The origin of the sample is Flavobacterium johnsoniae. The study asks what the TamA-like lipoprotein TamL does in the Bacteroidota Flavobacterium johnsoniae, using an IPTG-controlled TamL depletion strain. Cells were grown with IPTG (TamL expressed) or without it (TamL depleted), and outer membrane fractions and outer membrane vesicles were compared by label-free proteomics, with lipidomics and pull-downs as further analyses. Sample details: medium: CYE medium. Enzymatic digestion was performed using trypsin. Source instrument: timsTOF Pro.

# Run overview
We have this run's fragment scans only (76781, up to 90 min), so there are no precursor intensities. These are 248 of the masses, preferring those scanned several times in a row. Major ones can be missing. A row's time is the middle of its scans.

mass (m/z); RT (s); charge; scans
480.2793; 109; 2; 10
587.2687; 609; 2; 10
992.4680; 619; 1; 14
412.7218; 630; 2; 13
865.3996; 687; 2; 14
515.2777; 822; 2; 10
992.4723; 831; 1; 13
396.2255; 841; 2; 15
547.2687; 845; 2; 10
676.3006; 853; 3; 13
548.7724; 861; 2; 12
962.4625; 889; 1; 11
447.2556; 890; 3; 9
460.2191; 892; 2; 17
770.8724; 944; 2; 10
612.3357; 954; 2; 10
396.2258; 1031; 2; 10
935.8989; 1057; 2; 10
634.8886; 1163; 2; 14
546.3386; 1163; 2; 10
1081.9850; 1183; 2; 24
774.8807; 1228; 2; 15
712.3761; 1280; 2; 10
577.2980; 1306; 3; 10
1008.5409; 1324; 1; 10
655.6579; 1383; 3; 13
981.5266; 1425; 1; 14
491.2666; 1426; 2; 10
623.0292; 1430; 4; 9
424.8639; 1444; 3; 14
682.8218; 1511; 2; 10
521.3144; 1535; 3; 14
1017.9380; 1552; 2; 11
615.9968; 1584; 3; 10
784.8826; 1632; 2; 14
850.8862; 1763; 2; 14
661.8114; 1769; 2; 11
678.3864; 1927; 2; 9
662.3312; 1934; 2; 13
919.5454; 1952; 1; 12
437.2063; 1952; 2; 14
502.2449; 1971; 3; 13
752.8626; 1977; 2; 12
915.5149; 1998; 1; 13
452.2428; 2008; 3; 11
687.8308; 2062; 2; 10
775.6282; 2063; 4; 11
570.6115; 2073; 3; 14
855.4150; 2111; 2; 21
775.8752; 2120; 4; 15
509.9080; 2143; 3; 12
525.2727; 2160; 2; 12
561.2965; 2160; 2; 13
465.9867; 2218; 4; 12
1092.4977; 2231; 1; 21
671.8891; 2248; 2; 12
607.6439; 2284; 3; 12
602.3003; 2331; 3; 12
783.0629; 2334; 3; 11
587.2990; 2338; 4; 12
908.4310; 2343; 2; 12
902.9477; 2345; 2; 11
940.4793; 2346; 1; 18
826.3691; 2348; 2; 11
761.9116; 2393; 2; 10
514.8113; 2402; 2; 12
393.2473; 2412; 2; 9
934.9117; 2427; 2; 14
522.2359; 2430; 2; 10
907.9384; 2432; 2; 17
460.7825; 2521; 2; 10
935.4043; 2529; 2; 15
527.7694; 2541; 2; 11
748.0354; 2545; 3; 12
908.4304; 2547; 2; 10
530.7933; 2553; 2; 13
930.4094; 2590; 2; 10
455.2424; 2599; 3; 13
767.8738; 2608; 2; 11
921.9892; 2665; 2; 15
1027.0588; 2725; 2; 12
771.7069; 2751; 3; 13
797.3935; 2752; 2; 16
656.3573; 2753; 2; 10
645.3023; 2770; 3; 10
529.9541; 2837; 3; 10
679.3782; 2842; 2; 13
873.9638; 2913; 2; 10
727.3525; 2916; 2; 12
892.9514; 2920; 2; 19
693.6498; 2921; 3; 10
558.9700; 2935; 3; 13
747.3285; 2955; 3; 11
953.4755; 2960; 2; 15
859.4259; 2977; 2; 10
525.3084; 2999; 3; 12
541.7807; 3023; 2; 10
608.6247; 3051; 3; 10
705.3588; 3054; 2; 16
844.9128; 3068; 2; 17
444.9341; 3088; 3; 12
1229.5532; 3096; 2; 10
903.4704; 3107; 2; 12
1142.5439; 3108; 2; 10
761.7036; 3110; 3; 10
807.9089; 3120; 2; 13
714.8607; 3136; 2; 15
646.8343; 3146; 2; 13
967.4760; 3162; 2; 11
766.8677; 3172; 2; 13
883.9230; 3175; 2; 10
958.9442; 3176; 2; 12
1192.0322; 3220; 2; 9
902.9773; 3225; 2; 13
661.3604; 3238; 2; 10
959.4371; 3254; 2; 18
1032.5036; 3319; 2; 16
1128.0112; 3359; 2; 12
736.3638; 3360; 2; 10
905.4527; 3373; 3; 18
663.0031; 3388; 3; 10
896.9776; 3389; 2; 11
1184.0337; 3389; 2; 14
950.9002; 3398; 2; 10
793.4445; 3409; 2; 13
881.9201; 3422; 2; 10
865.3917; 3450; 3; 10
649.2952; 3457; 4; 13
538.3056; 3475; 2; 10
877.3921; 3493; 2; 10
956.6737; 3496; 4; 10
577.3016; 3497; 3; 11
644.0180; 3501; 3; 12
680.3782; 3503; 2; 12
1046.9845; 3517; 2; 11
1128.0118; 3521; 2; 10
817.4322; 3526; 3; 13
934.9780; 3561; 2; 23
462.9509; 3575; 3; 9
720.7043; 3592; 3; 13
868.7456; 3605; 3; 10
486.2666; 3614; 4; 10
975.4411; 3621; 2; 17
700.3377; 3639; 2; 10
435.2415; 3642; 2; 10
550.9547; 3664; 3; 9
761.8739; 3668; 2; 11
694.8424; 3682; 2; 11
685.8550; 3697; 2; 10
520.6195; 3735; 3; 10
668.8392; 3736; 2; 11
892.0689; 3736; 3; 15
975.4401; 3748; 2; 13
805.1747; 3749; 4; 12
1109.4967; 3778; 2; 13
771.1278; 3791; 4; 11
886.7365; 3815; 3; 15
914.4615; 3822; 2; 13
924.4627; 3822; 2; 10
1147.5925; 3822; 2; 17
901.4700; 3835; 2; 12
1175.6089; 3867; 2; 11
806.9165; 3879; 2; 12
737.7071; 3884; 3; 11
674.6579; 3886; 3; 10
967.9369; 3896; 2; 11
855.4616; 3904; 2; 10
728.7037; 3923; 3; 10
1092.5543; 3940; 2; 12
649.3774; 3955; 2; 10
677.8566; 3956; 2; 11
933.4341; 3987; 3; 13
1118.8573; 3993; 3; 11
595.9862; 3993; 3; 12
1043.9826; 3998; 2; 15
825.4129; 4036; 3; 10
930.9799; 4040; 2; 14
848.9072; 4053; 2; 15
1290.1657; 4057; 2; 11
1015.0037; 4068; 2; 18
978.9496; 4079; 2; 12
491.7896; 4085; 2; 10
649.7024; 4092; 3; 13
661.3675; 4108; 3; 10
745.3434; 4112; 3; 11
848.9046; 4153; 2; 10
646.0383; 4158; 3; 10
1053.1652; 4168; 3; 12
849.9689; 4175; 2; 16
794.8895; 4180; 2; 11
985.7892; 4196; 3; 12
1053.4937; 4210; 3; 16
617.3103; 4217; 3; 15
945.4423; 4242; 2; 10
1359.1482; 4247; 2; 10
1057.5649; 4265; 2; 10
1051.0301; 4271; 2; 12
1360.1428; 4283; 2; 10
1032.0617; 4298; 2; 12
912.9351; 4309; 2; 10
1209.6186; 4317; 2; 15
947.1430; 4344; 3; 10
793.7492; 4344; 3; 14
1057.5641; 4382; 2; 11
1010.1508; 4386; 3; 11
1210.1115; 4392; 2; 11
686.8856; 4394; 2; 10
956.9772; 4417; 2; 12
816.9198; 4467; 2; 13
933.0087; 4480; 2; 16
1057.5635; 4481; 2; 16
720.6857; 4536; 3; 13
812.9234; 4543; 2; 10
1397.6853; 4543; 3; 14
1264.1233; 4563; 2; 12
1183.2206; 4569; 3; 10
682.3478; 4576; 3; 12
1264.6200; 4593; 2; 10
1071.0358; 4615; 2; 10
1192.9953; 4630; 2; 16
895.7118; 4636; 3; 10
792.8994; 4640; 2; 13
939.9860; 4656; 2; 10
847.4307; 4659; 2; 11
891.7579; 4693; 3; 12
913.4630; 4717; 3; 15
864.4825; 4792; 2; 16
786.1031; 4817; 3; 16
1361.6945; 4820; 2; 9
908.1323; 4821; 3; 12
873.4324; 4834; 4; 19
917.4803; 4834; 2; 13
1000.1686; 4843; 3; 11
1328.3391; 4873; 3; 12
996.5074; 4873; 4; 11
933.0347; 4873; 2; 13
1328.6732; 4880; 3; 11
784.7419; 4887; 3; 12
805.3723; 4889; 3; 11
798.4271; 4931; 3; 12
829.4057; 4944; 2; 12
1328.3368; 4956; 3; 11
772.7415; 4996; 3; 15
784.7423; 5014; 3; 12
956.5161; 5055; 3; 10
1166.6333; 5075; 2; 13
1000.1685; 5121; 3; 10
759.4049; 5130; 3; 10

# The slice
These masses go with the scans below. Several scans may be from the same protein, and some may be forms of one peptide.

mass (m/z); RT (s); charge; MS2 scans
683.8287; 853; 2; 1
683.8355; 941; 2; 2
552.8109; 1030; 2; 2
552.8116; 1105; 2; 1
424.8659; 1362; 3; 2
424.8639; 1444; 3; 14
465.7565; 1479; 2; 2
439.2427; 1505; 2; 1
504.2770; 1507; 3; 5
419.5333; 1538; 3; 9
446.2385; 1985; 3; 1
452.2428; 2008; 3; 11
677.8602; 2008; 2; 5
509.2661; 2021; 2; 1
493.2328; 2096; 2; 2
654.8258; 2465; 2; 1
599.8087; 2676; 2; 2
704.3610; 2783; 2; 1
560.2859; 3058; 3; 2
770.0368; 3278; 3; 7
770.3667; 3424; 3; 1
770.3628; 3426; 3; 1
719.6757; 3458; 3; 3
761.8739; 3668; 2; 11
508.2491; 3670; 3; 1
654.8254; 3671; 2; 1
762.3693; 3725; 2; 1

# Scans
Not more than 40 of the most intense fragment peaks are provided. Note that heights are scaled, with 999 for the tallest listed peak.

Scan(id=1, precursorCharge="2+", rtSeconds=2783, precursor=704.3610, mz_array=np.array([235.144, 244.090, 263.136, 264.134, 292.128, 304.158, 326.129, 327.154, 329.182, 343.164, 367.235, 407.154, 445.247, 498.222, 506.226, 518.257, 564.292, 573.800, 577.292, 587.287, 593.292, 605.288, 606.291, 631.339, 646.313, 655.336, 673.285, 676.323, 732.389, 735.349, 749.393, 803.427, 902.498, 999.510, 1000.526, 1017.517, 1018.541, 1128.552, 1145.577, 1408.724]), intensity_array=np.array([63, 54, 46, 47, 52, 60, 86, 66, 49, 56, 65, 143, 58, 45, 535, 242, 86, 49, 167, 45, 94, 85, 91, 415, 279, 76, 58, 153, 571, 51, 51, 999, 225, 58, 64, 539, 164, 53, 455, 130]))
Fragment assignments: y2 304.158, y4 518.257, y5 631.339, y6 732.389, y7 803.427, y8 902.498, y9 1017.517, y10 1145.577, b2 263.136, b4 506.226, b5 605.288, b6 676.323, y9-H2O 999.510, y10-NH3 1128.552, y10-H2O^2 564.292, y11-NH3^2 646.313, b5-H2O 587.287, a2 235.144, internal-QD 244.090, internal-YQ-CO 264.134, internal-YQ 292.128, internal-YQD 407.154
First choice: VYQDVATIDVER
ID confidence: confident, 99%
Source protein: Hypothetical lipoprotein (Fjoh_4779, A5FAI4)

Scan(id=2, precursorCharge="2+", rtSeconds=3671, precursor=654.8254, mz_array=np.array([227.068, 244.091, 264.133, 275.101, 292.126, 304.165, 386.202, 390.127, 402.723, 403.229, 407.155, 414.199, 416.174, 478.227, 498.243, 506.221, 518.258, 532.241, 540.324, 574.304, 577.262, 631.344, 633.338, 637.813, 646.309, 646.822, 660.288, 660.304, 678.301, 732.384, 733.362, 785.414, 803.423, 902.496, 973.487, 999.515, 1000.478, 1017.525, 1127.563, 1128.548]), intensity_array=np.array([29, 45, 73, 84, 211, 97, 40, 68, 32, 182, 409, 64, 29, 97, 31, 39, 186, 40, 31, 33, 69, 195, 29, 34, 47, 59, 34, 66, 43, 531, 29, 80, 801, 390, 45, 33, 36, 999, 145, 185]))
Relative to scan 1, this peptide measures about 99.07 Da lighter. Recurring here: that scan's y2, y4, y5, y6, y7, y8 and y9. Moved by the same mass: scan 1's b4 to 407.155 (b3 here), b5 to 506.221 (b4 here), b6 to 577.262 (b5 here).
Fragment assignments: y2 304.165, y3 403.229, y4 518.258, y5 631.344, y6 732.384, y7 803.423, y8 902.496, y9 1017.525, b2 292.126, b3 407.155, b4 506.221, b5 577.262, b6 678.301, y3-NH3 386.202, y7-H2O 785.414, y9-H2O 999.515, y9-NH3 1000.478, y10-H2O 1127.563, y10-NH3 1128.548, b2-NH3 275.101, b3-NH3 390.127, b6-H2O 660.304, a2 264.133, a4 478.227, precursor-NH3^2 646.309, internal-QD 244.091, internal-QDVA 414.199
First choice: YQDVATIDVER
ID confidence: confident, 99%
Source protein: Hypothetical lipoprotein (Fjoh_4779, A5FAI4)

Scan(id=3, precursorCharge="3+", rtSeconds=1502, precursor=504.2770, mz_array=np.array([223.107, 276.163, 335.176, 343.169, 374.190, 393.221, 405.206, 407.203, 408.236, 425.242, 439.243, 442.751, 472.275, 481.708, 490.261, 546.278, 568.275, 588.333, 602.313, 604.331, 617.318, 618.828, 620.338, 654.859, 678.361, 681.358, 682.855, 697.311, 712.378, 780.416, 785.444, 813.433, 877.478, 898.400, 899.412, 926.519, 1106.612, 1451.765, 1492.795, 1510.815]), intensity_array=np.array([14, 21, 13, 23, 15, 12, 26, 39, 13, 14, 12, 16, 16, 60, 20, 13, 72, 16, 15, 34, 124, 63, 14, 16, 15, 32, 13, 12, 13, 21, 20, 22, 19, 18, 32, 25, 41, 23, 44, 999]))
Fragment assignments: y2 276.163, y3 405.206, y4 568.275, y5 681.358, y6 780.416, y7 877.478, y7^2 439.243, b3 407.203, b8^2 472.275, b9 1106.612, b4-NH3 546.278, b5-NH3 617.318, b7-NH3 813.433, b8-NH3 926.519, precursor 1510.815
First choice: RSYRAPVIYETR
ID confidence: confident, 99%
Source protein: Hypothetical lipoprotein (Fjoh_4779, A5FAI4)

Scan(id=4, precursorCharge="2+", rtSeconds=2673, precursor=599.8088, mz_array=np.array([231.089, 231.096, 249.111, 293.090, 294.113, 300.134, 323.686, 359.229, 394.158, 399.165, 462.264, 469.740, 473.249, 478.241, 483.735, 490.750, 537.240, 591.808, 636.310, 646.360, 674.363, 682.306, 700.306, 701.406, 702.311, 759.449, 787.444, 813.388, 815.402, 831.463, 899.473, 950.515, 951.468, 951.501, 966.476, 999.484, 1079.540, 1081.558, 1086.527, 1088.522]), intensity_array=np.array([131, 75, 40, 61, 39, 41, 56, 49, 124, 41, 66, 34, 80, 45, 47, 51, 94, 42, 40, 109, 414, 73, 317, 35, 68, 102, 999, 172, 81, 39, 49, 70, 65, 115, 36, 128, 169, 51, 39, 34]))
Fragment assignments: y2 249.111, b4 478.241, b6 674.363, b7 787.444, b8 950.515, b9 1079.540, y2-H2O 231.096, y3-H2O 394.158, a7 759.449
First choice: SYRAPVIYET
ID confidence: confident, 99%
Source protein: Hypothetical lipoprotein (Fjoh_4779, A5FAI4)

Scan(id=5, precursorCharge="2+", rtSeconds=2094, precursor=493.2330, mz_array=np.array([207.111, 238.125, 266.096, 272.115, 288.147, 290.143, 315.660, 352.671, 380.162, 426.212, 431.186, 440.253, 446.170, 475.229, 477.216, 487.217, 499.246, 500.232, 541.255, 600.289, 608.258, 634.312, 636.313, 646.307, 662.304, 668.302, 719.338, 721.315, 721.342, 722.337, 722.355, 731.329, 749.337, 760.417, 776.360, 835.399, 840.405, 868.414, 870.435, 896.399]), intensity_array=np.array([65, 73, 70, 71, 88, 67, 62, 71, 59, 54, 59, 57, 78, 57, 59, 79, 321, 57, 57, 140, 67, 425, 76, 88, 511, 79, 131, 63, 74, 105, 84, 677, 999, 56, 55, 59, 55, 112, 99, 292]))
Fragment assignments: y4 487.217, b2 288.147, b4 499.246, b5 662.304, b6 749.337, b7 896.399, b6-H2O 731.329, a5 634.312, a6 721.342, a7 868.414
First choice: MRPNYSFA
ID confidence: confident, 98%
Source protein: Hypothetical lipoprotein (Fjoh_4779, A5FAI4)

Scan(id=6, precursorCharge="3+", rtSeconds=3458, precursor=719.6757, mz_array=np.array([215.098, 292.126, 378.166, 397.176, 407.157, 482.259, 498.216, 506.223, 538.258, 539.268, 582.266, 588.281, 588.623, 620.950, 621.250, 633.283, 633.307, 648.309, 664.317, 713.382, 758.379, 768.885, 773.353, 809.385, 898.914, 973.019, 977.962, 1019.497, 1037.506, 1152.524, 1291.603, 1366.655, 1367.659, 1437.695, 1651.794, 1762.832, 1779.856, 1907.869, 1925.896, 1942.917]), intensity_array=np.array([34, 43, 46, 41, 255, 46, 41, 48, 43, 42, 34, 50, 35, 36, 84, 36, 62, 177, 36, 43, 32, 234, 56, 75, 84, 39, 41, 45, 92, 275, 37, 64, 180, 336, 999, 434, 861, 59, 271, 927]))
Relative to scan 2, this peptide measures about 848.37 Da heavier. Moved by the same mass: that scan's y2 to 1152.524 (y9 here), y4 to 1366.655 (y11 here), y7 to 1651.794 (y14 here).
Fragment assignments: y4 538.258, y6 809.385, y8 1037.506, y9 1152.524, y10^2 633.307, y11 1366.655, y12 1437.695, y13^2 768.885, y14 1651.794, y15 1779.856, y16 1942.917, y16^3 648.309, b2 215.098, b3 378.166, b4 506.223, b5 621.250, y8-H2O 1019.497, y15-NH3 1762.832, y16-NH3 1925.896, b7-H2O 773.353, internal-YQD 407.157
First choice: DVYQDVATIDVERDNYNK
ID confidence: confident, 99%
Source protein: Hypothetical lipoprotein (Fjoh_4779, A5FAI4)

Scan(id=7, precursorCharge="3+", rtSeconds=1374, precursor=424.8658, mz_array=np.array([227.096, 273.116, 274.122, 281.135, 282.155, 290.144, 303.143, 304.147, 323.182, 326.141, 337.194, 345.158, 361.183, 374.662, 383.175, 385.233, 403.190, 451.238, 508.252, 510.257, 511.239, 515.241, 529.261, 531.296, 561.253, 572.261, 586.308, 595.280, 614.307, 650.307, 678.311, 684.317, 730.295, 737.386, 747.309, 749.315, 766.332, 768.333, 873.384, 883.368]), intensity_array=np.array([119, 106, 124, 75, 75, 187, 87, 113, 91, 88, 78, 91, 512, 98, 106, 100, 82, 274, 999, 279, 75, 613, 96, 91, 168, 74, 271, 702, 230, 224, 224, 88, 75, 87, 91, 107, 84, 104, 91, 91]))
Fragment assignments: y2 290.144, y3 361.183, y4 508.252, y5 595.280, b2 304.147, b4 515.241, b5 678.311, b6^2 383.175, y2-NH3 273.116, b5-CH4SO 614.307, b6-NH3^2 374.662, a5 650.307
First choice: M(ox)RPNYSFADR
ID confidence: confident, 99%
Source protein: Hypothetical lipoprotein (Fjoh_4779, A5FAI4)

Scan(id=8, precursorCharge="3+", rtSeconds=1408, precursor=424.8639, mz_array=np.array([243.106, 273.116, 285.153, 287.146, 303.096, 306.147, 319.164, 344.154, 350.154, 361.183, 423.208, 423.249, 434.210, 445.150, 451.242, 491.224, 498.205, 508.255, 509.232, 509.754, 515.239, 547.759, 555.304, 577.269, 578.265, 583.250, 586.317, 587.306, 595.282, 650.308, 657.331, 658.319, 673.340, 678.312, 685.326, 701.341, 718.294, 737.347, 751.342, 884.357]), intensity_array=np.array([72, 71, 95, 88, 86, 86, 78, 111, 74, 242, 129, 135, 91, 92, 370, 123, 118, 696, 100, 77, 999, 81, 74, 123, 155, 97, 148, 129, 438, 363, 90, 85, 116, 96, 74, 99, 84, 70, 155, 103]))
Same precursor as scan 7. Shared peaks include that scan's b4, b5, y3, y4 and y5.
Fragment assignments: y3 361.183, y4 508.255, y5 595.282, b4 515.239, b5 678.312, y2-NH3 273.116, y3-NH3 344.154, y4-NH3 491.224, y5-H2O 577.269, y5-NH3 578.265, b4-CH4SO 451.242, b6-CH4SO 701.341, a5 650.308, internal-SFA 306.147
First choice: M(ox)RPNYSFADR
ID confidence: fairly confident, 90%
Source protein: Hypothetical lipoprotein (Fjoh_4779, A5FAI4)

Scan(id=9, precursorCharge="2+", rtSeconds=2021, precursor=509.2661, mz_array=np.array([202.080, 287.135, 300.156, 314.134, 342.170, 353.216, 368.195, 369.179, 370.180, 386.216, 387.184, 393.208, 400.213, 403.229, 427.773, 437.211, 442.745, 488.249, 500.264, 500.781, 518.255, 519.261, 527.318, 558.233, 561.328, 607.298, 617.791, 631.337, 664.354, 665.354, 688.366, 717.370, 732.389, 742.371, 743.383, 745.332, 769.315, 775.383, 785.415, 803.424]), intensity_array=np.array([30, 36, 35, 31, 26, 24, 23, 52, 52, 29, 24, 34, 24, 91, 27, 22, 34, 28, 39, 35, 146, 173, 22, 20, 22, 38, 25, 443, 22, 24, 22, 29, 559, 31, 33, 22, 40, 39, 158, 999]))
Relative to scan 2, this peptide measures about 291.12 Da lighter. Shared peaks include scan 2's y3, y4, y5, y6 and y7. Shifted by that mass: scan 2's b6 to 387.184 (b4 here).
Fragment assignments: y3 403.229, y4 518.255, y5 631.337, y6 732.389, y7 803.424, b4 387.184, b5 500.264, y2-NH3 287.135, y7-H2O 785.415, y7-H2O^2 393.208, y8-H2O^2 442.745, b4-H2O 369.179
First choice: DVATIDVER
ID confidence: confident, 99%
Source protein: Hypothetical lipoprotein (Fjoh_4779, A5FAI4)

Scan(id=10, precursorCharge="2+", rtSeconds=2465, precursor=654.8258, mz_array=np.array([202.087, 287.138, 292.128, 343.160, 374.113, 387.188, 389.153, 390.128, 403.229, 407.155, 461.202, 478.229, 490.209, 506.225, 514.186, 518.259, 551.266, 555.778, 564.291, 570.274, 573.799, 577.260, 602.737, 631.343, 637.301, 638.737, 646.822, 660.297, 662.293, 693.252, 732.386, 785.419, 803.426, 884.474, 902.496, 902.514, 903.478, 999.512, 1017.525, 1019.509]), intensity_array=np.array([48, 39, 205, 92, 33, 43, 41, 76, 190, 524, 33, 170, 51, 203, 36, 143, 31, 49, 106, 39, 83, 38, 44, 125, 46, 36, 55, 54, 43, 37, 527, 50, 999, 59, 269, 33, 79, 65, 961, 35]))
The same precursor as scan 2, but 20 min earlier. Recurring here: that scan's b5, y3, y4, y5, y6, y7, y8 and y9.
Fragment assignments: y3 403.229, y4 518.259, y5 631.343, y6 732.386, y7 803.426, y8 902.496, y9 1017.525, b2 292.128, b3 407.155, b4 506.225, b5 577.260, y2-NH3 287.138, y7-H2O 785.419, y8-H2O 884.474, y9-H2O 999.512, y10-H2O^2 564.291, b3-H2O 389.153, b3-NH3 390.128, b6-H2O 660.297, a4 478.229, internal-QDV 343.160, internal-DVAT 387.188
First choice: YQDVATIDVER
ID confidence: confident, 99%
Source protein: Hypothetical lipoprotein (Fjoh_4779, A5FAI4)

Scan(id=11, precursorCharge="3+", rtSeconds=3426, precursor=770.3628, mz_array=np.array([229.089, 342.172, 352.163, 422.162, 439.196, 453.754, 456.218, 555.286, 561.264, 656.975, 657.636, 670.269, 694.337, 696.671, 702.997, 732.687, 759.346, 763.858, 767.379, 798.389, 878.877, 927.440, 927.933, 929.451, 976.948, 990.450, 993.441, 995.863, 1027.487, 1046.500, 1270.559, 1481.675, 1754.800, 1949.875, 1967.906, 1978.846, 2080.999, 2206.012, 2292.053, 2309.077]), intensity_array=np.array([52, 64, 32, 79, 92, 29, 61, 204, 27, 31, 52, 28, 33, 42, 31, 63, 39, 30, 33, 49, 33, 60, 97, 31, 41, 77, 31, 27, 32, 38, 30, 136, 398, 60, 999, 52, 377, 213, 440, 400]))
Fragment assignments: y7 929.451, y12 1481.675, y14 1754.800, y15^2 927.440, y16 1967.906, y17 2080.999, y17^3 694.337, b2 229.089, b3 342.172, b4 456.218, b5 555.286, y16-H2O 1949.875, b4-NH3 439.196, precursor 2309.077, internal-N(deam)VH 352.163
First choice: NNINVC(cam)IN(deam)VHNSYNYVNTR
ID confidence: doubtful, 35%
Competing matches: NNINVC(cam)INVHN(deam)SYNYVNTR [doubtful, 25%]; NNINVC(cam)INVHNSYN(deam)YVNTR [doubtful, 10%]; NNINVC(cam)INVHNSYNYVN(deam)TR [doubtful, 10%]
Source protein: Hypothetical lipoprotein (Fjoh_4779, A5FAI4)

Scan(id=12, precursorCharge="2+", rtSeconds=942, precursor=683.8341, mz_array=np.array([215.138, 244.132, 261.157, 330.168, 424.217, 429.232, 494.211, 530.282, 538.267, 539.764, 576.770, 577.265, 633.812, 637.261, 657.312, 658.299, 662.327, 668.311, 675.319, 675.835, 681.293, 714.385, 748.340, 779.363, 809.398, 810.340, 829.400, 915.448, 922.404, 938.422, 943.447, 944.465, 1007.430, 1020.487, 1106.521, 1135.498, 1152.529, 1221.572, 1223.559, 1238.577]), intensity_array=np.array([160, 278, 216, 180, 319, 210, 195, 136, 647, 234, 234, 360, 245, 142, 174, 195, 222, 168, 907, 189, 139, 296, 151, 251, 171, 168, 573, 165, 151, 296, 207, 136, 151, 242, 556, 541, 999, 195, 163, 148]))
Against scan 6, the neutral mass is about 790.35 Da lighter. The peaks in common include that scan's y4, y6 and y9.
Fragment assignments: y2 261.157, y3 424.217, y4 538.267, y6 809.398, y7 938.422, y9 1152.529, y9^2 576.770, b2 215.138, b3 330.168, b4 429.232, b6 714.385, b7 829.400, b8 943.447, b9 1106.521, y2-NH3 244.132, y8-NH3 1020.487, y9-NH3 1135.498, precursor-NH3^2 675.319
First choice: TIDVERDNYNK
ID confidence: confident, 99%
Source protein: Hypothetical lipoprotein (Fjoh_4779, A5FAI4)

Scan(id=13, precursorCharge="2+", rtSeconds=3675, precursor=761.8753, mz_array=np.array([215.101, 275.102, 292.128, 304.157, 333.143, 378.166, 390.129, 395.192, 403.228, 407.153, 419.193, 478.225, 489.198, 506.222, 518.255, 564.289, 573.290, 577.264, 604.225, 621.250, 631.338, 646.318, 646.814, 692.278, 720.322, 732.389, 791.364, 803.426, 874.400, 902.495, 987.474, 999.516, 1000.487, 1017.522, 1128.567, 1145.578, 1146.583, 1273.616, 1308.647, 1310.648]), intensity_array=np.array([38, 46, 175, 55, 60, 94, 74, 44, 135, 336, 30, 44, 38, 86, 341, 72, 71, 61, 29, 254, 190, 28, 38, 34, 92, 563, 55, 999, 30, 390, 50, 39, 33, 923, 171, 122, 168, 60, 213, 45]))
Relative to scan 1, this peptide measures about 115.03 Da heavier. Recurring here: scan 1's y2, y4, y5, y6, y7, y8, y9 and y10. Moved by the same mass: scan 1's b2 to 378.166 (b3 here), b4 to 621.250 (b5 here), b5 to 720.322 (b6 here), b6 to 791.364 (b7 here).
Fragment assignments: y2 304.157, y3 403.228, y4 518.255, y5 631.338, y6 732.389, y7 803.426, y8 902.495, y9 1017.522, y10 1145.578, y10^2 573.290, y11 1308.647, b2 215.101, b3 378.166, b4 506.222, b5 621.250, b6 720.322, b7 791.364, y9-H2O 999.516, y9-NH3 1000.487, y10-NH3 1128.567, y10-H2O^2 564.289, y11-NH3^2 646.318, b4-NH3 489.198, b5-NH3 604.225, b8-H2O 874.400, b9-H2O 987.474, a4 478.225, internal-YQ 292.128, internal-YQD 407.153, y11-NH3^2+i 646.814, y10+i 1146.583
First choice: DVYQDVATIDVER
ID confidence: confident, 99%
Source protein: Hypothetical lipoprotein (Fjoh_4779, A5FAI4)

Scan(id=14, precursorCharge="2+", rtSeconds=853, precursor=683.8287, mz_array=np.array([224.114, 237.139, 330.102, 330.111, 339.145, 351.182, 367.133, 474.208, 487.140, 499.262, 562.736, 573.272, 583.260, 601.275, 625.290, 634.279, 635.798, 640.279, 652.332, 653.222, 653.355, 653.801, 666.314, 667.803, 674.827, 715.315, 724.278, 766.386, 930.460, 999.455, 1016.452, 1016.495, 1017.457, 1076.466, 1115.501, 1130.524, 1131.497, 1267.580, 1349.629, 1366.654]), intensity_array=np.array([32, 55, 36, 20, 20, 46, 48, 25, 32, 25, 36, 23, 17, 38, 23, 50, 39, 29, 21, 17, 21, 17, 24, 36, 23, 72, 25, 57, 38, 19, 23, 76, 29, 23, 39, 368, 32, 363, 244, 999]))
Fragment assignments: y5 652.332, y6 766.386, y8 1016.495, y9 1130.524, y10 1267.580, b2 237.139, b3 351.182, b5 601.275, b6 715.315, y8-NH3 999.455, y10-H2O^2 625.290, b5-H2O 583.260, precursor-H2O^2 674.827, precursor 1366.654, internal-HNS 339.145
First choice: VHNSYNYVNTR
ID confidence: confident, 99%
Source protein: Hypothetical lipoprotein (Fjoh_4779, A5FAI4)

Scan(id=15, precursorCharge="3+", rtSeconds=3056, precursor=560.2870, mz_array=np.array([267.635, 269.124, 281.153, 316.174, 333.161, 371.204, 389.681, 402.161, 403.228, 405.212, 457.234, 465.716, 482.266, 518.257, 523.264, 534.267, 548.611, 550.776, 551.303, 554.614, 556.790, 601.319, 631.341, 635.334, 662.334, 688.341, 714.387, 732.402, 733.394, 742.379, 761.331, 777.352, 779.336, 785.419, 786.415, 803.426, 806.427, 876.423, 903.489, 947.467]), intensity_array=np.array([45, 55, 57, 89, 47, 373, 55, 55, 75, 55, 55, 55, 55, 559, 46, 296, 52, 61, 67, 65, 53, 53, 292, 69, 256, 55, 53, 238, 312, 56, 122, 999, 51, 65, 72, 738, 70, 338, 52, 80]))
Compared with scan 13, this peptide measures about 156.10 Da heavier. The peaks in common include scan 13's y3, y4, y5 and y7. Shifted by that mass: that scan's b2 to 371.204 (b3 here), b3 to 534.267 (b4 here), b5 to 777.352 (b6 here), b6 to 876.423 (b7 here), b7 to 947.467 (b8 here).
Fragment assignments: y3 403.228, y4 518.257, y5 631.341, y5^2 316.174, y7 803.426, b3 371.204, b4 534.267, b4^2 267.635, b6 777.352, b7 876.423, b8 947.467, b12^2 688.341, y7-H2O 785.419, b8-NH3^2 465.716, precursor-NH3^3 554.614
First choice: RDVYQDVATIDVER
ID confidence: confident, 99%
Source protein: Hypothetical lipoprotein (Fjoh_4779, A5FAI4)

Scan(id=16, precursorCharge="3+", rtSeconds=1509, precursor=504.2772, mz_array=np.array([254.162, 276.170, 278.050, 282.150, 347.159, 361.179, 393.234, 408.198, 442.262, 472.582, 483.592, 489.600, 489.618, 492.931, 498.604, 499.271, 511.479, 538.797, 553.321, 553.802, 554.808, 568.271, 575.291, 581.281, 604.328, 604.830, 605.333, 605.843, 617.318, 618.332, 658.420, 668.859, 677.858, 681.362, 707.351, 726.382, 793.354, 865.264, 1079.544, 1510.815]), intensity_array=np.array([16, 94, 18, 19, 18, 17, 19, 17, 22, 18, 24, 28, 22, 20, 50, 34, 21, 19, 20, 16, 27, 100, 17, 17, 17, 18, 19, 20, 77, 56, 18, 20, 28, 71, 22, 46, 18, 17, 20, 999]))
Same precursor as scan 3 and at about the same time. The peaks in common include scan 3's y2, y4 and y5.
Fragment assignments: y2 276.170, y4 568.271, y5 681.362, y11^2 677.858, b9^2 553.802, b10^2 618.332, b11^2 668.859, b5-NH3 617.318, precursor-NH3^3 498.604, precursor 1510.815
First choice: RSYRAPVIYETR
ID confidence: confident, 99%
Source protein: Hypothetical lipoprotein (Fjoh_4779, A5FAI4)

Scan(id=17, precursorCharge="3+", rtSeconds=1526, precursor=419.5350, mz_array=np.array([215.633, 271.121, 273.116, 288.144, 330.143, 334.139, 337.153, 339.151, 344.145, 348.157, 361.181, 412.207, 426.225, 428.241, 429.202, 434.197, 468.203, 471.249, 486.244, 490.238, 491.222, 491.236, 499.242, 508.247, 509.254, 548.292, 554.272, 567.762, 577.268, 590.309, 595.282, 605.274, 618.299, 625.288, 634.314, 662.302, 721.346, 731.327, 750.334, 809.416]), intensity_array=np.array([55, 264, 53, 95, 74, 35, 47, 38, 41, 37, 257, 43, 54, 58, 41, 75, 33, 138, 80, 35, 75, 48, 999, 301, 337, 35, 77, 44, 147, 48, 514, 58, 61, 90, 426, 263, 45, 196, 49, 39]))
Compared with scan 8, the neutral mass is about 15.99 Da lighter. Recurring here: that scan's y3, y4 and y5. Shifted by that mass: scan 8's b4 to 499.242.
Fragment assignments: y3 361.181, y4 508.247, y5 595.282, b2 288.144, b4 499.242, b5 662.302, y2-NH3 273.116, y4-H2O 490.238, y4-NH3 491.222, y5-H2O 577.268, y9-H2O^2 554.272, b2-NH3 271.121, b6-H2O 731.327, a4 471.249, internal-FAD 334.139
First choice: MRPNYSFADR
ID confidence: confident, 99%
Source protein: Hypothetical lipoprotein (Fjoh_4779, A5FAI4)

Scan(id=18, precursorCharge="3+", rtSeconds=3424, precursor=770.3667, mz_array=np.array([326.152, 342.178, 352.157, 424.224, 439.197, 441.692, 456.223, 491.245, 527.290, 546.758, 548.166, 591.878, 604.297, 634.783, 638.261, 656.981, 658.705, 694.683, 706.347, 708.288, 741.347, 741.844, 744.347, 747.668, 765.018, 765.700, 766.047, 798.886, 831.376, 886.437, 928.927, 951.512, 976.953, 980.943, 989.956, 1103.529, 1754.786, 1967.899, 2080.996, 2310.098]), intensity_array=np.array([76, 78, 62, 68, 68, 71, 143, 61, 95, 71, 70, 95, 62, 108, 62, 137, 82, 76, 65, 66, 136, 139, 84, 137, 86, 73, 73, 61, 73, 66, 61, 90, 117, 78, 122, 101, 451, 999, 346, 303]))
Fragment assignments: y10^2 634.783, y12^2 741.347, y14 1754.786, y16 1967.899, y17 2080.996, b3 342.178, b4 456.223, b4-NH3 439.197, y12^2+i 741.844
First choice: NNINVC(cam)INVHN(deam)SYNYVNTR
ID confidence: doubtful, 20%
Competing matches: NNINVC(cam)INVHNSYN(deam)YVNTR [doubtful, 15%]; NNINVC(cam)INVHNSYNYVN(deam)TR [doubtful, 10%]
Source protein: Hypothetical lipoprotein (Fjoh_4779, A5FAI4), if the peptide is right

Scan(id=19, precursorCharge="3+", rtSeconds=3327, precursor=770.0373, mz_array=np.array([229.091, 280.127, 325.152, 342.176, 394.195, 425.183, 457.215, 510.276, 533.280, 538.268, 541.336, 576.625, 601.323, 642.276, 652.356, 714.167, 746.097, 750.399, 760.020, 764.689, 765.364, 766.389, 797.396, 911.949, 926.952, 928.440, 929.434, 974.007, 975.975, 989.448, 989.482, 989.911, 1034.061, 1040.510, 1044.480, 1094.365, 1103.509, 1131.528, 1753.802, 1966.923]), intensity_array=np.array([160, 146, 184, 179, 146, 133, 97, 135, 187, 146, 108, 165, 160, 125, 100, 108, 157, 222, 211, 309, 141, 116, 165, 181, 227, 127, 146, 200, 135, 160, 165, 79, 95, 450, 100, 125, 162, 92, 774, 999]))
Fragment assignments: y6 766.389, y7 929.434, y13^2 797.396, y14 1753.802, y15^2 926.952, y16 1966.923, y17^2 1040.510, b2 229.091, b3 342.176, b3-NH3 325.152, b5-NH3 538.268
First choice: NNINVC(cam)INVHNSYNYVNTR
ID confidence: fairly confident, 90%
Source protein: Hypothetical lipoprotein (Fjoh_4779, A5FAI4)

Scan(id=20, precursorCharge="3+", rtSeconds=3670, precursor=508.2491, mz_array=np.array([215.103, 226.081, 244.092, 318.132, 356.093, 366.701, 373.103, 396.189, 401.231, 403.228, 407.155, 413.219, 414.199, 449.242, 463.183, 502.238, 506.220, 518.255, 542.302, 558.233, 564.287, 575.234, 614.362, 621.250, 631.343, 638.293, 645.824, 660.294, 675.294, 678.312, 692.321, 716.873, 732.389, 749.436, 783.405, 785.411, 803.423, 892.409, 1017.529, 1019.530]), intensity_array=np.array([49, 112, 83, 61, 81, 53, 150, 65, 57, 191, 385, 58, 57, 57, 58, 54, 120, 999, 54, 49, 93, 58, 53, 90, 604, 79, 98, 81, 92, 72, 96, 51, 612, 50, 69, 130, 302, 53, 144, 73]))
Same neutral mass as scan 13, at another charge and at about the same time. The peaks in common include that scan's b4, b5, y3, y4, y5, y6, y7 and y9.
Fragment assignments: y3 403.228, y4 518.255, y5 631.343, y6 732.389, y6^2 366.701, y7 803.423, y9 1017.529, b2 215.103, b4 506.220, b5 621.250, b8 892.409, y7-H2O 785.411, y10-H2O^2 564.287, y11-H2O^2 645.824, precursor-H2O^3 502.238, internal-QD 244.092, internal-YQD 407.155, internal-QDVA 414.199
First choice: DVYQDVATIDVER
ID confidence: confident, 99%
Source protein: Hypothetical lipoprotein (Fjoh_4779, A5FAI4)

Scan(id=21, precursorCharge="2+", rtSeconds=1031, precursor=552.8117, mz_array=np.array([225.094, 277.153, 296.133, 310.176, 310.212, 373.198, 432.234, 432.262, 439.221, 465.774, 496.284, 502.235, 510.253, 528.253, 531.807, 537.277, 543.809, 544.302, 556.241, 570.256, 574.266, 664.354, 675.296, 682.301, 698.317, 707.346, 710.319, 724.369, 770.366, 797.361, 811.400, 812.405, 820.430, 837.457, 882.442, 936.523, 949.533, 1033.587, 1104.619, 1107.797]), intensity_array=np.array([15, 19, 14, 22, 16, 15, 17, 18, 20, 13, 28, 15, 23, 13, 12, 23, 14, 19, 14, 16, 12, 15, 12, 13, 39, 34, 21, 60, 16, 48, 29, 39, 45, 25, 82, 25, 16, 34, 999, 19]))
Fragment assignments: y3 432.262, y5 724.369, y6 837.457, y7 936.523, y8 1033.587, y5-NH3 707.346, y6-NH3 820.430, precursor-H2O^2 543.809, precursor-NH3^2 544.302, precursor 1104.619
First choice: APVIYETRR
ID confidence: fairly confident, 90%
Source protein: Hypothetical lipoprotein (Fjoh_4779, A5FAI4)
Probable co-eluting peptide: SHAIQMEYK (2+, m/z 553.77): b3 296.133, y2 310.176, b5 537.277, y4 570.256, y5 698.317, b7 797.361, y6 811.400, y7 882.442

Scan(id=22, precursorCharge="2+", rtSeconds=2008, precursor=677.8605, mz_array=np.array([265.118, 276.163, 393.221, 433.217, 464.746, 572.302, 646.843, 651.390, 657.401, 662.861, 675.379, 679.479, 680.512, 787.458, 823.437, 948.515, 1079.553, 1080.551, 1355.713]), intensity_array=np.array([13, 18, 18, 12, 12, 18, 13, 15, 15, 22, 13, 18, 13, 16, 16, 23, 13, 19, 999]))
Fragment assignments: y2 276.163, y8 948.515, b7 787.458, b9 1079.553
First choice: SYRAPVIYETR
ID confidence: fairly confident, 90%
Source protein: Hypothetical lipoprotein (Fjoh_4779, A5FAI4)

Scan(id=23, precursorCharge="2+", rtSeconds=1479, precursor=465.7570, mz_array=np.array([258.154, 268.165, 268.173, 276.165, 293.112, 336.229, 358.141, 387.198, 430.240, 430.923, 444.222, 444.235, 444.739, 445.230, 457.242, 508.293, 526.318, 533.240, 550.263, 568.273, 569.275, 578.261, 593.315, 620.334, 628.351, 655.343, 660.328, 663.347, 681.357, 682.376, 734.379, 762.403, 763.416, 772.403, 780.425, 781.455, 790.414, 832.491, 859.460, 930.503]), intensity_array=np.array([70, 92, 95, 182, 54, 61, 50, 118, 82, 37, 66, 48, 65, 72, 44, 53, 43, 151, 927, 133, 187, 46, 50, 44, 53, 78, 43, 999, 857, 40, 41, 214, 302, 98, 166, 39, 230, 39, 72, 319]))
Fragment assignments: nothing assigned
First choice: not identified

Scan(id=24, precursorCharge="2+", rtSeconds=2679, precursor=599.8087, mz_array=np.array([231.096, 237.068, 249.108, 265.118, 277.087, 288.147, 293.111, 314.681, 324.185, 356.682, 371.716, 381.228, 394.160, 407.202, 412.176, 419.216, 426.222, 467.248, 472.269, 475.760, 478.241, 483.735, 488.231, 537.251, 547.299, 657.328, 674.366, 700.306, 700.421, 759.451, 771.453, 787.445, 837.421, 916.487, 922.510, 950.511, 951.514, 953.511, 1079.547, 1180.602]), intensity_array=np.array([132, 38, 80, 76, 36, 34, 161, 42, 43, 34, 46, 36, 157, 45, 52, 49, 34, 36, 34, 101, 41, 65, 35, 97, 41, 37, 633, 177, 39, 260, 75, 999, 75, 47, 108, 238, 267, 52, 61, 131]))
Same precursor as scan 4 and at about the same time. Recurring here: that scan's b4, b6, b7, b8, b9 and y2.
Fragment assignments: y2 249.108, y3 412.176, b3 407.202, b4 478.241, b5^2 288.147, b6 674.366, b7 787.445, b8 950.511, b8^2 475.760, b9 1079.547, y2-H2O 231.096, y3-H2O 394.160, b6-NH3 657.328, b8-NH3^2 467.248, a7 759.451, a8 922.510, internal-YE-CO 265.118, internal-YE 293.111, b8+i 951.514
First choice: SYRAPVIYET
ID confidence: confident, 99%
Source protein: Hypothetical lipoprotein (Fjoh_4779, A5FAI4)

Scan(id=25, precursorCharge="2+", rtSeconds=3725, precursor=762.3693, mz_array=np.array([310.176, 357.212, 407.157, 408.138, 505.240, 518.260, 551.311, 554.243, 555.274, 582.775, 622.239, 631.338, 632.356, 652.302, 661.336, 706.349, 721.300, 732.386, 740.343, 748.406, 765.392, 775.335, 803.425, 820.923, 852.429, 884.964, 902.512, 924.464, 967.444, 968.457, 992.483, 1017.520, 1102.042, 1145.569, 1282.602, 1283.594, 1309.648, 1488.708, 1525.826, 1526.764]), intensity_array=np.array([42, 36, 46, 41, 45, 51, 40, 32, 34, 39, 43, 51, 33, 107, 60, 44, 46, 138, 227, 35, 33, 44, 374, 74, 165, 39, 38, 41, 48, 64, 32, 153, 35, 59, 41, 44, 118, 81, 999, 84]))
Relative to scan 13, the neutral mass is about 0.99 Da heavier. Recurring here: scan 13's y4, y5, y6, y7 and y9. Moved by the same mass: scan 13's b5 to 622.239, b6 to 721.300, y11 to 1309.648.
Fragment assignments: y4 518.260, y5 631.338, y6 732.386, y7 803.425, y9 1017.520, y11 1309.648, b5 622.239, b6 721.300, internal-YQ(deam)D 408.138
First choice: DVYQ(deam)DVATIDVER
ID confidence: tentative, 55%
Source protein: Hypothetical lipoprotein (Fjoh_4779, A5FAI4), if the peptide is right

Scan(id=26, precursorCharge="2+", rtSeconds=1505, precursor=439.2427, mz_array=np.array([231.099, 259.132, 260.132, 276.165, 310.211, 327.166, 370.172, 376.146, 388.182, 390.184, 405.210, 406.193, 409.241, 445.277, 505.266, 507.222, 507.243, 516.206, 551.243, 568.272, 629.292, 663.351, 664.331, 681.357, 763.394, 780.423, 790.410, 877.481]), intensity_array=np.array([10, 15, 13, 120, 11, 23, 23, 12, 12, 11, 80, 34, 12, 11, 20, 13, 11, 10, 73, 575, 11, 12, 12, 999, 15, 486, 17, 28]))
Against scan 3, the neutral mass is about 633.34 Da lighter. Recurring here: that scan's y2, y3, y4, y5 and y6.
Fragment assignments: y2 276.165, y3 405.210, y4 568.272, y5 681.357, y6 780.423, b3 310.211, y3-NH3 388.182, y4-NH3 551.243, y5-H2O 663.351, y5-NH3 664.331, y6-NH3 763.394, precursor 877.481, internal-ET 231.099, internal-IYE 406.193, internal-VIYE 505.266, internal-IYET 507.243
First choice: PVIYETR
ID confidence: confident, 99%
Source protein: Hypothetical lipoprotein (Fjoh_4779, A5FAI4)

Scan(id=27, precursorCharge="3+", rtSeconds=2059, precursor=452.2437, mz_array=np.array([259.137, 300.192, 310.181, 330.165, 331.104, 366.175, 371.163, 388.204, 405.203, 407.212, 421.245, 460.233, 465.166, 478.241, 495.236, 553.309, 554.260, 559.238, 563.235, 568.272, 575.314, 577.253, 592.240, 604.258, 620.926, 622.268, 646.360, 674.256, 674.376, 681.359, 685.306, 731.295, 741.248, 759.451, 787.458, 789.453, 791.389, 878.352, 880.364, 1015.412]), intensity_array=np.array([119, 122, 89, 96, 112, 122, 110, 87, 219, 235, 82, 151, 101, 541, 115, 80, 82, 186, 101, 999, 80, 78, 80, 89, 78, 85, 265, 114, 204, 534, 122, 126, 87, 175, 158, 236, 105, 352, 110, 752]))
Relative to scan 3, this peptide measures about 156.10 Da lighter. The peaks in common include scan 3's y3, y4 and y5.
Fragment assignments: y3 405.203, y4 568.272, y5 681.359, b4 478.241, b7 787.458, y2-NH3 259.137, b4-H2O 460.233, a7 759.451
First choice: SYRAPVIYETR
ID confidence: fairly confident, 90%
Source protein: Hypothetical lipoprotein (Fjoh_4779, A5FAI4)

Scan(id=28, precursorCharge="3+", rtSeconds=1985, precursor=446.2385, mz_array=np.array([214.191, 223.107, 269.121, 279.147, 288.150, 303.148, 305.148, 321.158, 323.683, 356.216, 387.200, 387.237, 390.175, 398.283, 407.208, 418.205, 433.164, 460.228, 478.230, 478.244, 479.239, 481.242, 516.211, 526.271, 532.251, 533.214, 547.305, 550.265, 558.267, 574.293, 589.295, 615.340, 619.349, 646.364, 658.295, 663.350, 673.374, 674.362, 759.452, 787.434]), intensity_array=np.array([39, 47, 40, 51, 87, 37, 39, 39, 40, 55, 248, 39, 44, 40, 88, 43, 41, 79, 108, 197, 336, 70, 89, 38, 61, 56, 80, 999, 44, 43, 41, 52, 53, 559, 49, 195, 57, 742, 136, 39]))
Compared with scan 27, this peptide measures about 18.02 Da lighter. The peaks in common include that scan's b4. Moved by the same mass: that scan's y4 to 550.265, y5 to 663.350.
Fragment assignments: y3 387.200, y4 550.265, y5 663.350, b3 407.208, b4 478.244, b5^2 288.150, b6 674.362, b7 787.434, y4-H2O 532.251, b3-NH3 390.175, b4-H2O 460.228, b5-NH3 558.267, b5-H2O^2 279.147, a2 223.107, a7 759.452
First choice: SYRAPVIYET(-h2o)R
ID confidence: leaning, 65%
Competing matches: SYRAPVIYE(-h2o)TR [doubtful, 25%]
Source protein: Hypothetical lipoprotein (Fjoh_4779, A5FAI4)

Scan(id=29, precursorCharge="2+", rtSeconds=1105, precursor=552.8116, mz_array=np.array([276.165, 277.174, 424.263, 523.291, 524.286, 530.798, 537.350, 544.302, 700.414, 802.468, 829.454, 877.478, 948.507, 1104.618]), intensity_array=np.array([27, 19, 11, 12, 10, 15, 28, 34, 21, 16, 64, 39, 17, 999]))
Relative to scan 22, this peptide measures about 250.10 Da lighter. Shared peaks include scan 22's y2 and y8. Shifted by that mass: that scan's b7 to 537.350 (b5 here), b9 to 829.454 (b7 here).
Fragment assignments: y2 276.165, y7 877.478, y8 948.507, b4 424.263, b5 537.350, b6 700.414, b7 829.454, precursor-NH3^2 544.302, precursor 1104.618
First choice: RAPVIYETR
ID confidence: confident, 99%
Source protein: Hypothetical lipoprotein (Fjoh_4779, A5FAI4)

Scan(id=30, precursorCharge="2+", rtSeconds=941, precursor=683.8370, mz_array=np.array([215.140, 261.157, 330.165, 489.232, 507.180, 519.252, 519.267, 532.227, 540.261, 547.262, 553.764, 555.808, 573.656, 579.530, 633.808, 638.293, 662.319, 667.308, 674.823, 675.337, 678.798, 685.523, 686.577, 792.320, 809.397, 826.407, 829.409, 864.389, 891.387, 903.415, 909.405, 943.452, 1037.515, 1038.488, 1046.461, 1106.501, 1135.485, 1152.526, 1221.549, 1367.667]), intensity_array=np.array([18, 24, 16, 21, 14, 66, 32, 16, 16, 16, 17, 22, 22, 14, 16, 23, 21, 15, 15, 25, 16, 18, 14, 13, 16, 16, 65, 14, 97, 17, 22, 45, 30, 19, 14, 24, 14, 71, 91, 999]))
Same precursor as scan 12 and at about the same time. Shared peaks include scan 12's b2, b3, b7, b8, b9, y2, y6 and y9.
Fragment assignments: y2 261.157, y6 809.397, y8 1037.515, y8^2 519.252, y9 1152.526, b2 215.140, b3 330.165, b7 829.409, b8 943.452, b9 1106.501, b9^2 553.764, y9-NH3 1135.485, b5-H2O 540.261, precursor-H2O^2 674.823
First choice: TIDVERDNYNK
ID confidence: confident, 99%
Source protein: Hypothetical lipoprotein (Fjoh_4779, A5FAI4)

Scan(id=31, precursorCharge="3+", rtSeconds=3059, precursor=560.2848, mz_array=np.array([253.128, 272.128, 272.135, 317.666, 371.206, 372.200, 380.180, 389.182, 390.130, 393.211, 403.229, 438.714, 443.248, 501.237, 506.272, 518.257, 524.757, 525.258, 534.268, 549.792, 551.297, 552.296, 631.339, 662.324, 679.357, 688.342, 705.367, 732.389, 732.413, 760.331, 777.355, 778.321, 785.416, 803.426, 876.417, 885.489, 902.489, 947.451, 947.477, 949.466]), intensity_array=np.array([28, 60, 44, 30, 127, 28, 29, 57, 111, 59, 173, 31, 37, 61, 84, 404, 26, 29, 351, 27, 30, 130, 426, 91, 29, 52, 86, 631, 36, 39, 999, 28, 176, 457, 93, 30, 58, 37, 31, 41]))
Same precursor as scan 15 and at about the same time. The peaks in common include that scan's b6, b7, b8, b12^2, y3, y4, y5 and y7.
Fragment assignments: y3 403.229, y4 518.257, y5 631.339, y6 732.389, y7 803.426, y8 902.489, b2 272.135, b3 371.206, b4 534.268, b5 662.324, b6 777.355, b6^2 389.182, b7 876.417, b7^2 438.714, b8 947.451, b9^2 524.757, b12^2 688.342, y4-NH3 501.237, y7-H2O 785.416, y7-H2O^2 393.211, b6-NH3 760.331, b6-H2O^2 380.180, a4 506.272, b9^2+i 525.258
First choice: RDVYQDVATIDVER
ID confidence: confident, 99%
Source protein: Hypothetical lipoprotein (Fjoh_4779, A5FAI4)

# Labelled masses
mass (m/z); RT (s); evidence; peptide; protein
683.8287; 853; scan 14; VHNSYNYVNTR; Hypothetical lipoprotein (A5FAI4)
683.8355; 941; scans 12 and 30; TIDVERDNYNK; Hypothetical lipoprotein (A5FAI4)
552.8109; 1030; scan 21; APVIYETRR; Hypothetical lipoprotein (A5FAI4)
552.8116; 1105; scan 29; RAPVIYETR; Hypothetical lipoprotein (A5FAI4)
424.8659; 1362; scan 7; M(ox)RPNYSFADR; Hypothetical lipoprotein (A5FAI4)
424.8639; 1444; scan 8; M(ox)RPNYSFADR; Hypothetical lipoprotein (A5FAI4)
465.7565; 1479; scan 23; unknown; -
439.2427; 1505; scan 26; PVIYETR; Hypothetical lipoprotein (A5FAI4)
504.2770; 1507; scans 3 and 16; RSYRAPVIYETR; Hypothetical lipoprotein (A5FAI4)
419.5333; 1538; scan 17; MRPNYSFADR; Hypothetical lipoprotein (A5FAI4)
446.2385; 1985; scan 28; SYRAPVIYET(-h2o)R (site uncertain); Hypothetical lipoprotein (A5FAI4)
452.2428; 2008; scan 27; SYRAPVIYETR; Hypothetical lipoprotein (A5FAI4)
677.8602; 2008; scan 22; SYRAPVIYETR; Hypothetical lipoprotein (A5FAI4)
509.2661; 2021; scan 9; DVATIDVER; Hypothetical lipoprotein (A5FAI4)
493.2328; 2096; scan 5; MRPNYSFA; Hypothetical lipoprotein (A5FAI4)
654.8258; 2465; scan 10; YQDVATIDVER; Hypothetical lipoprotein (A5FAI4)
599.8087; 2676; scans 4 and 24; SYRAPVIYET; Hypothetical lipoprotein (A5FAI4)
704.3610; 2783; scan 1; VYQDVATIDVER; Hypothetical lipoprotein (A5FAI4)
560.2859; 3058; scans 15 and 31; RDVYQDVATIDVER; Hypothetical lipoprotein (A5FAI4)
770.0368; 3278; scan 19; NNINVC(cam)INVHNSYNYVNTR; Hypothetical lipoprotein (A5FAI4)
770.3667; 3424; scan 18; NNINVC(cam)INVHN(deam)SYNYVNTR (only a guess); Hypothetical lipoprotein (A5FAI4), if the peptide is right
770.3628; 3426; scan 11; NNINVC(cam)IN(deam)VHNSYNYVNTR (site uncertain); Hypothetical lipoprotein (A5FAI4)
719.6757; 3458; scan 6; DVYQDVATIDVERDNYNK; Hypothetical lipoprotein (A5FAI4)
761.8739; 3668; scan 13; DVYQDVATIDVER; Hypothetical lipoprotein (A5FAI4)
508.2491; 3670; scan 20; DVYQDVATIDVER; Hypothetical lipoprotein (A5FAI4)
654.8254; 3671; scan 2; YQDVATIDVER; Hypothetical lipoprotein (A5FAI4)
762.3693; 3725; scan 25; DVYQ(deam)DVATIDVER (uncertain); Hypothetical lipoprotein (A5FAI4), if the peptide is right

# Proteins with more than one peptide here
- Scans 1, 2, 3, 4, 5, 6, 7, 8, 9, 10, 11, 12, 13, 14, 15, 16, 17, 19, 20, 21, 22, 24, 26, 27, 28, 29, 30 and 31: 17 peptides of Hypothetical lipoprotein (Fjoh_4779, A5FAI4). These scans cover residues 101-119, 185-216 and 223-232 of its 425 residues. Scans 18 and 25 may belong here too.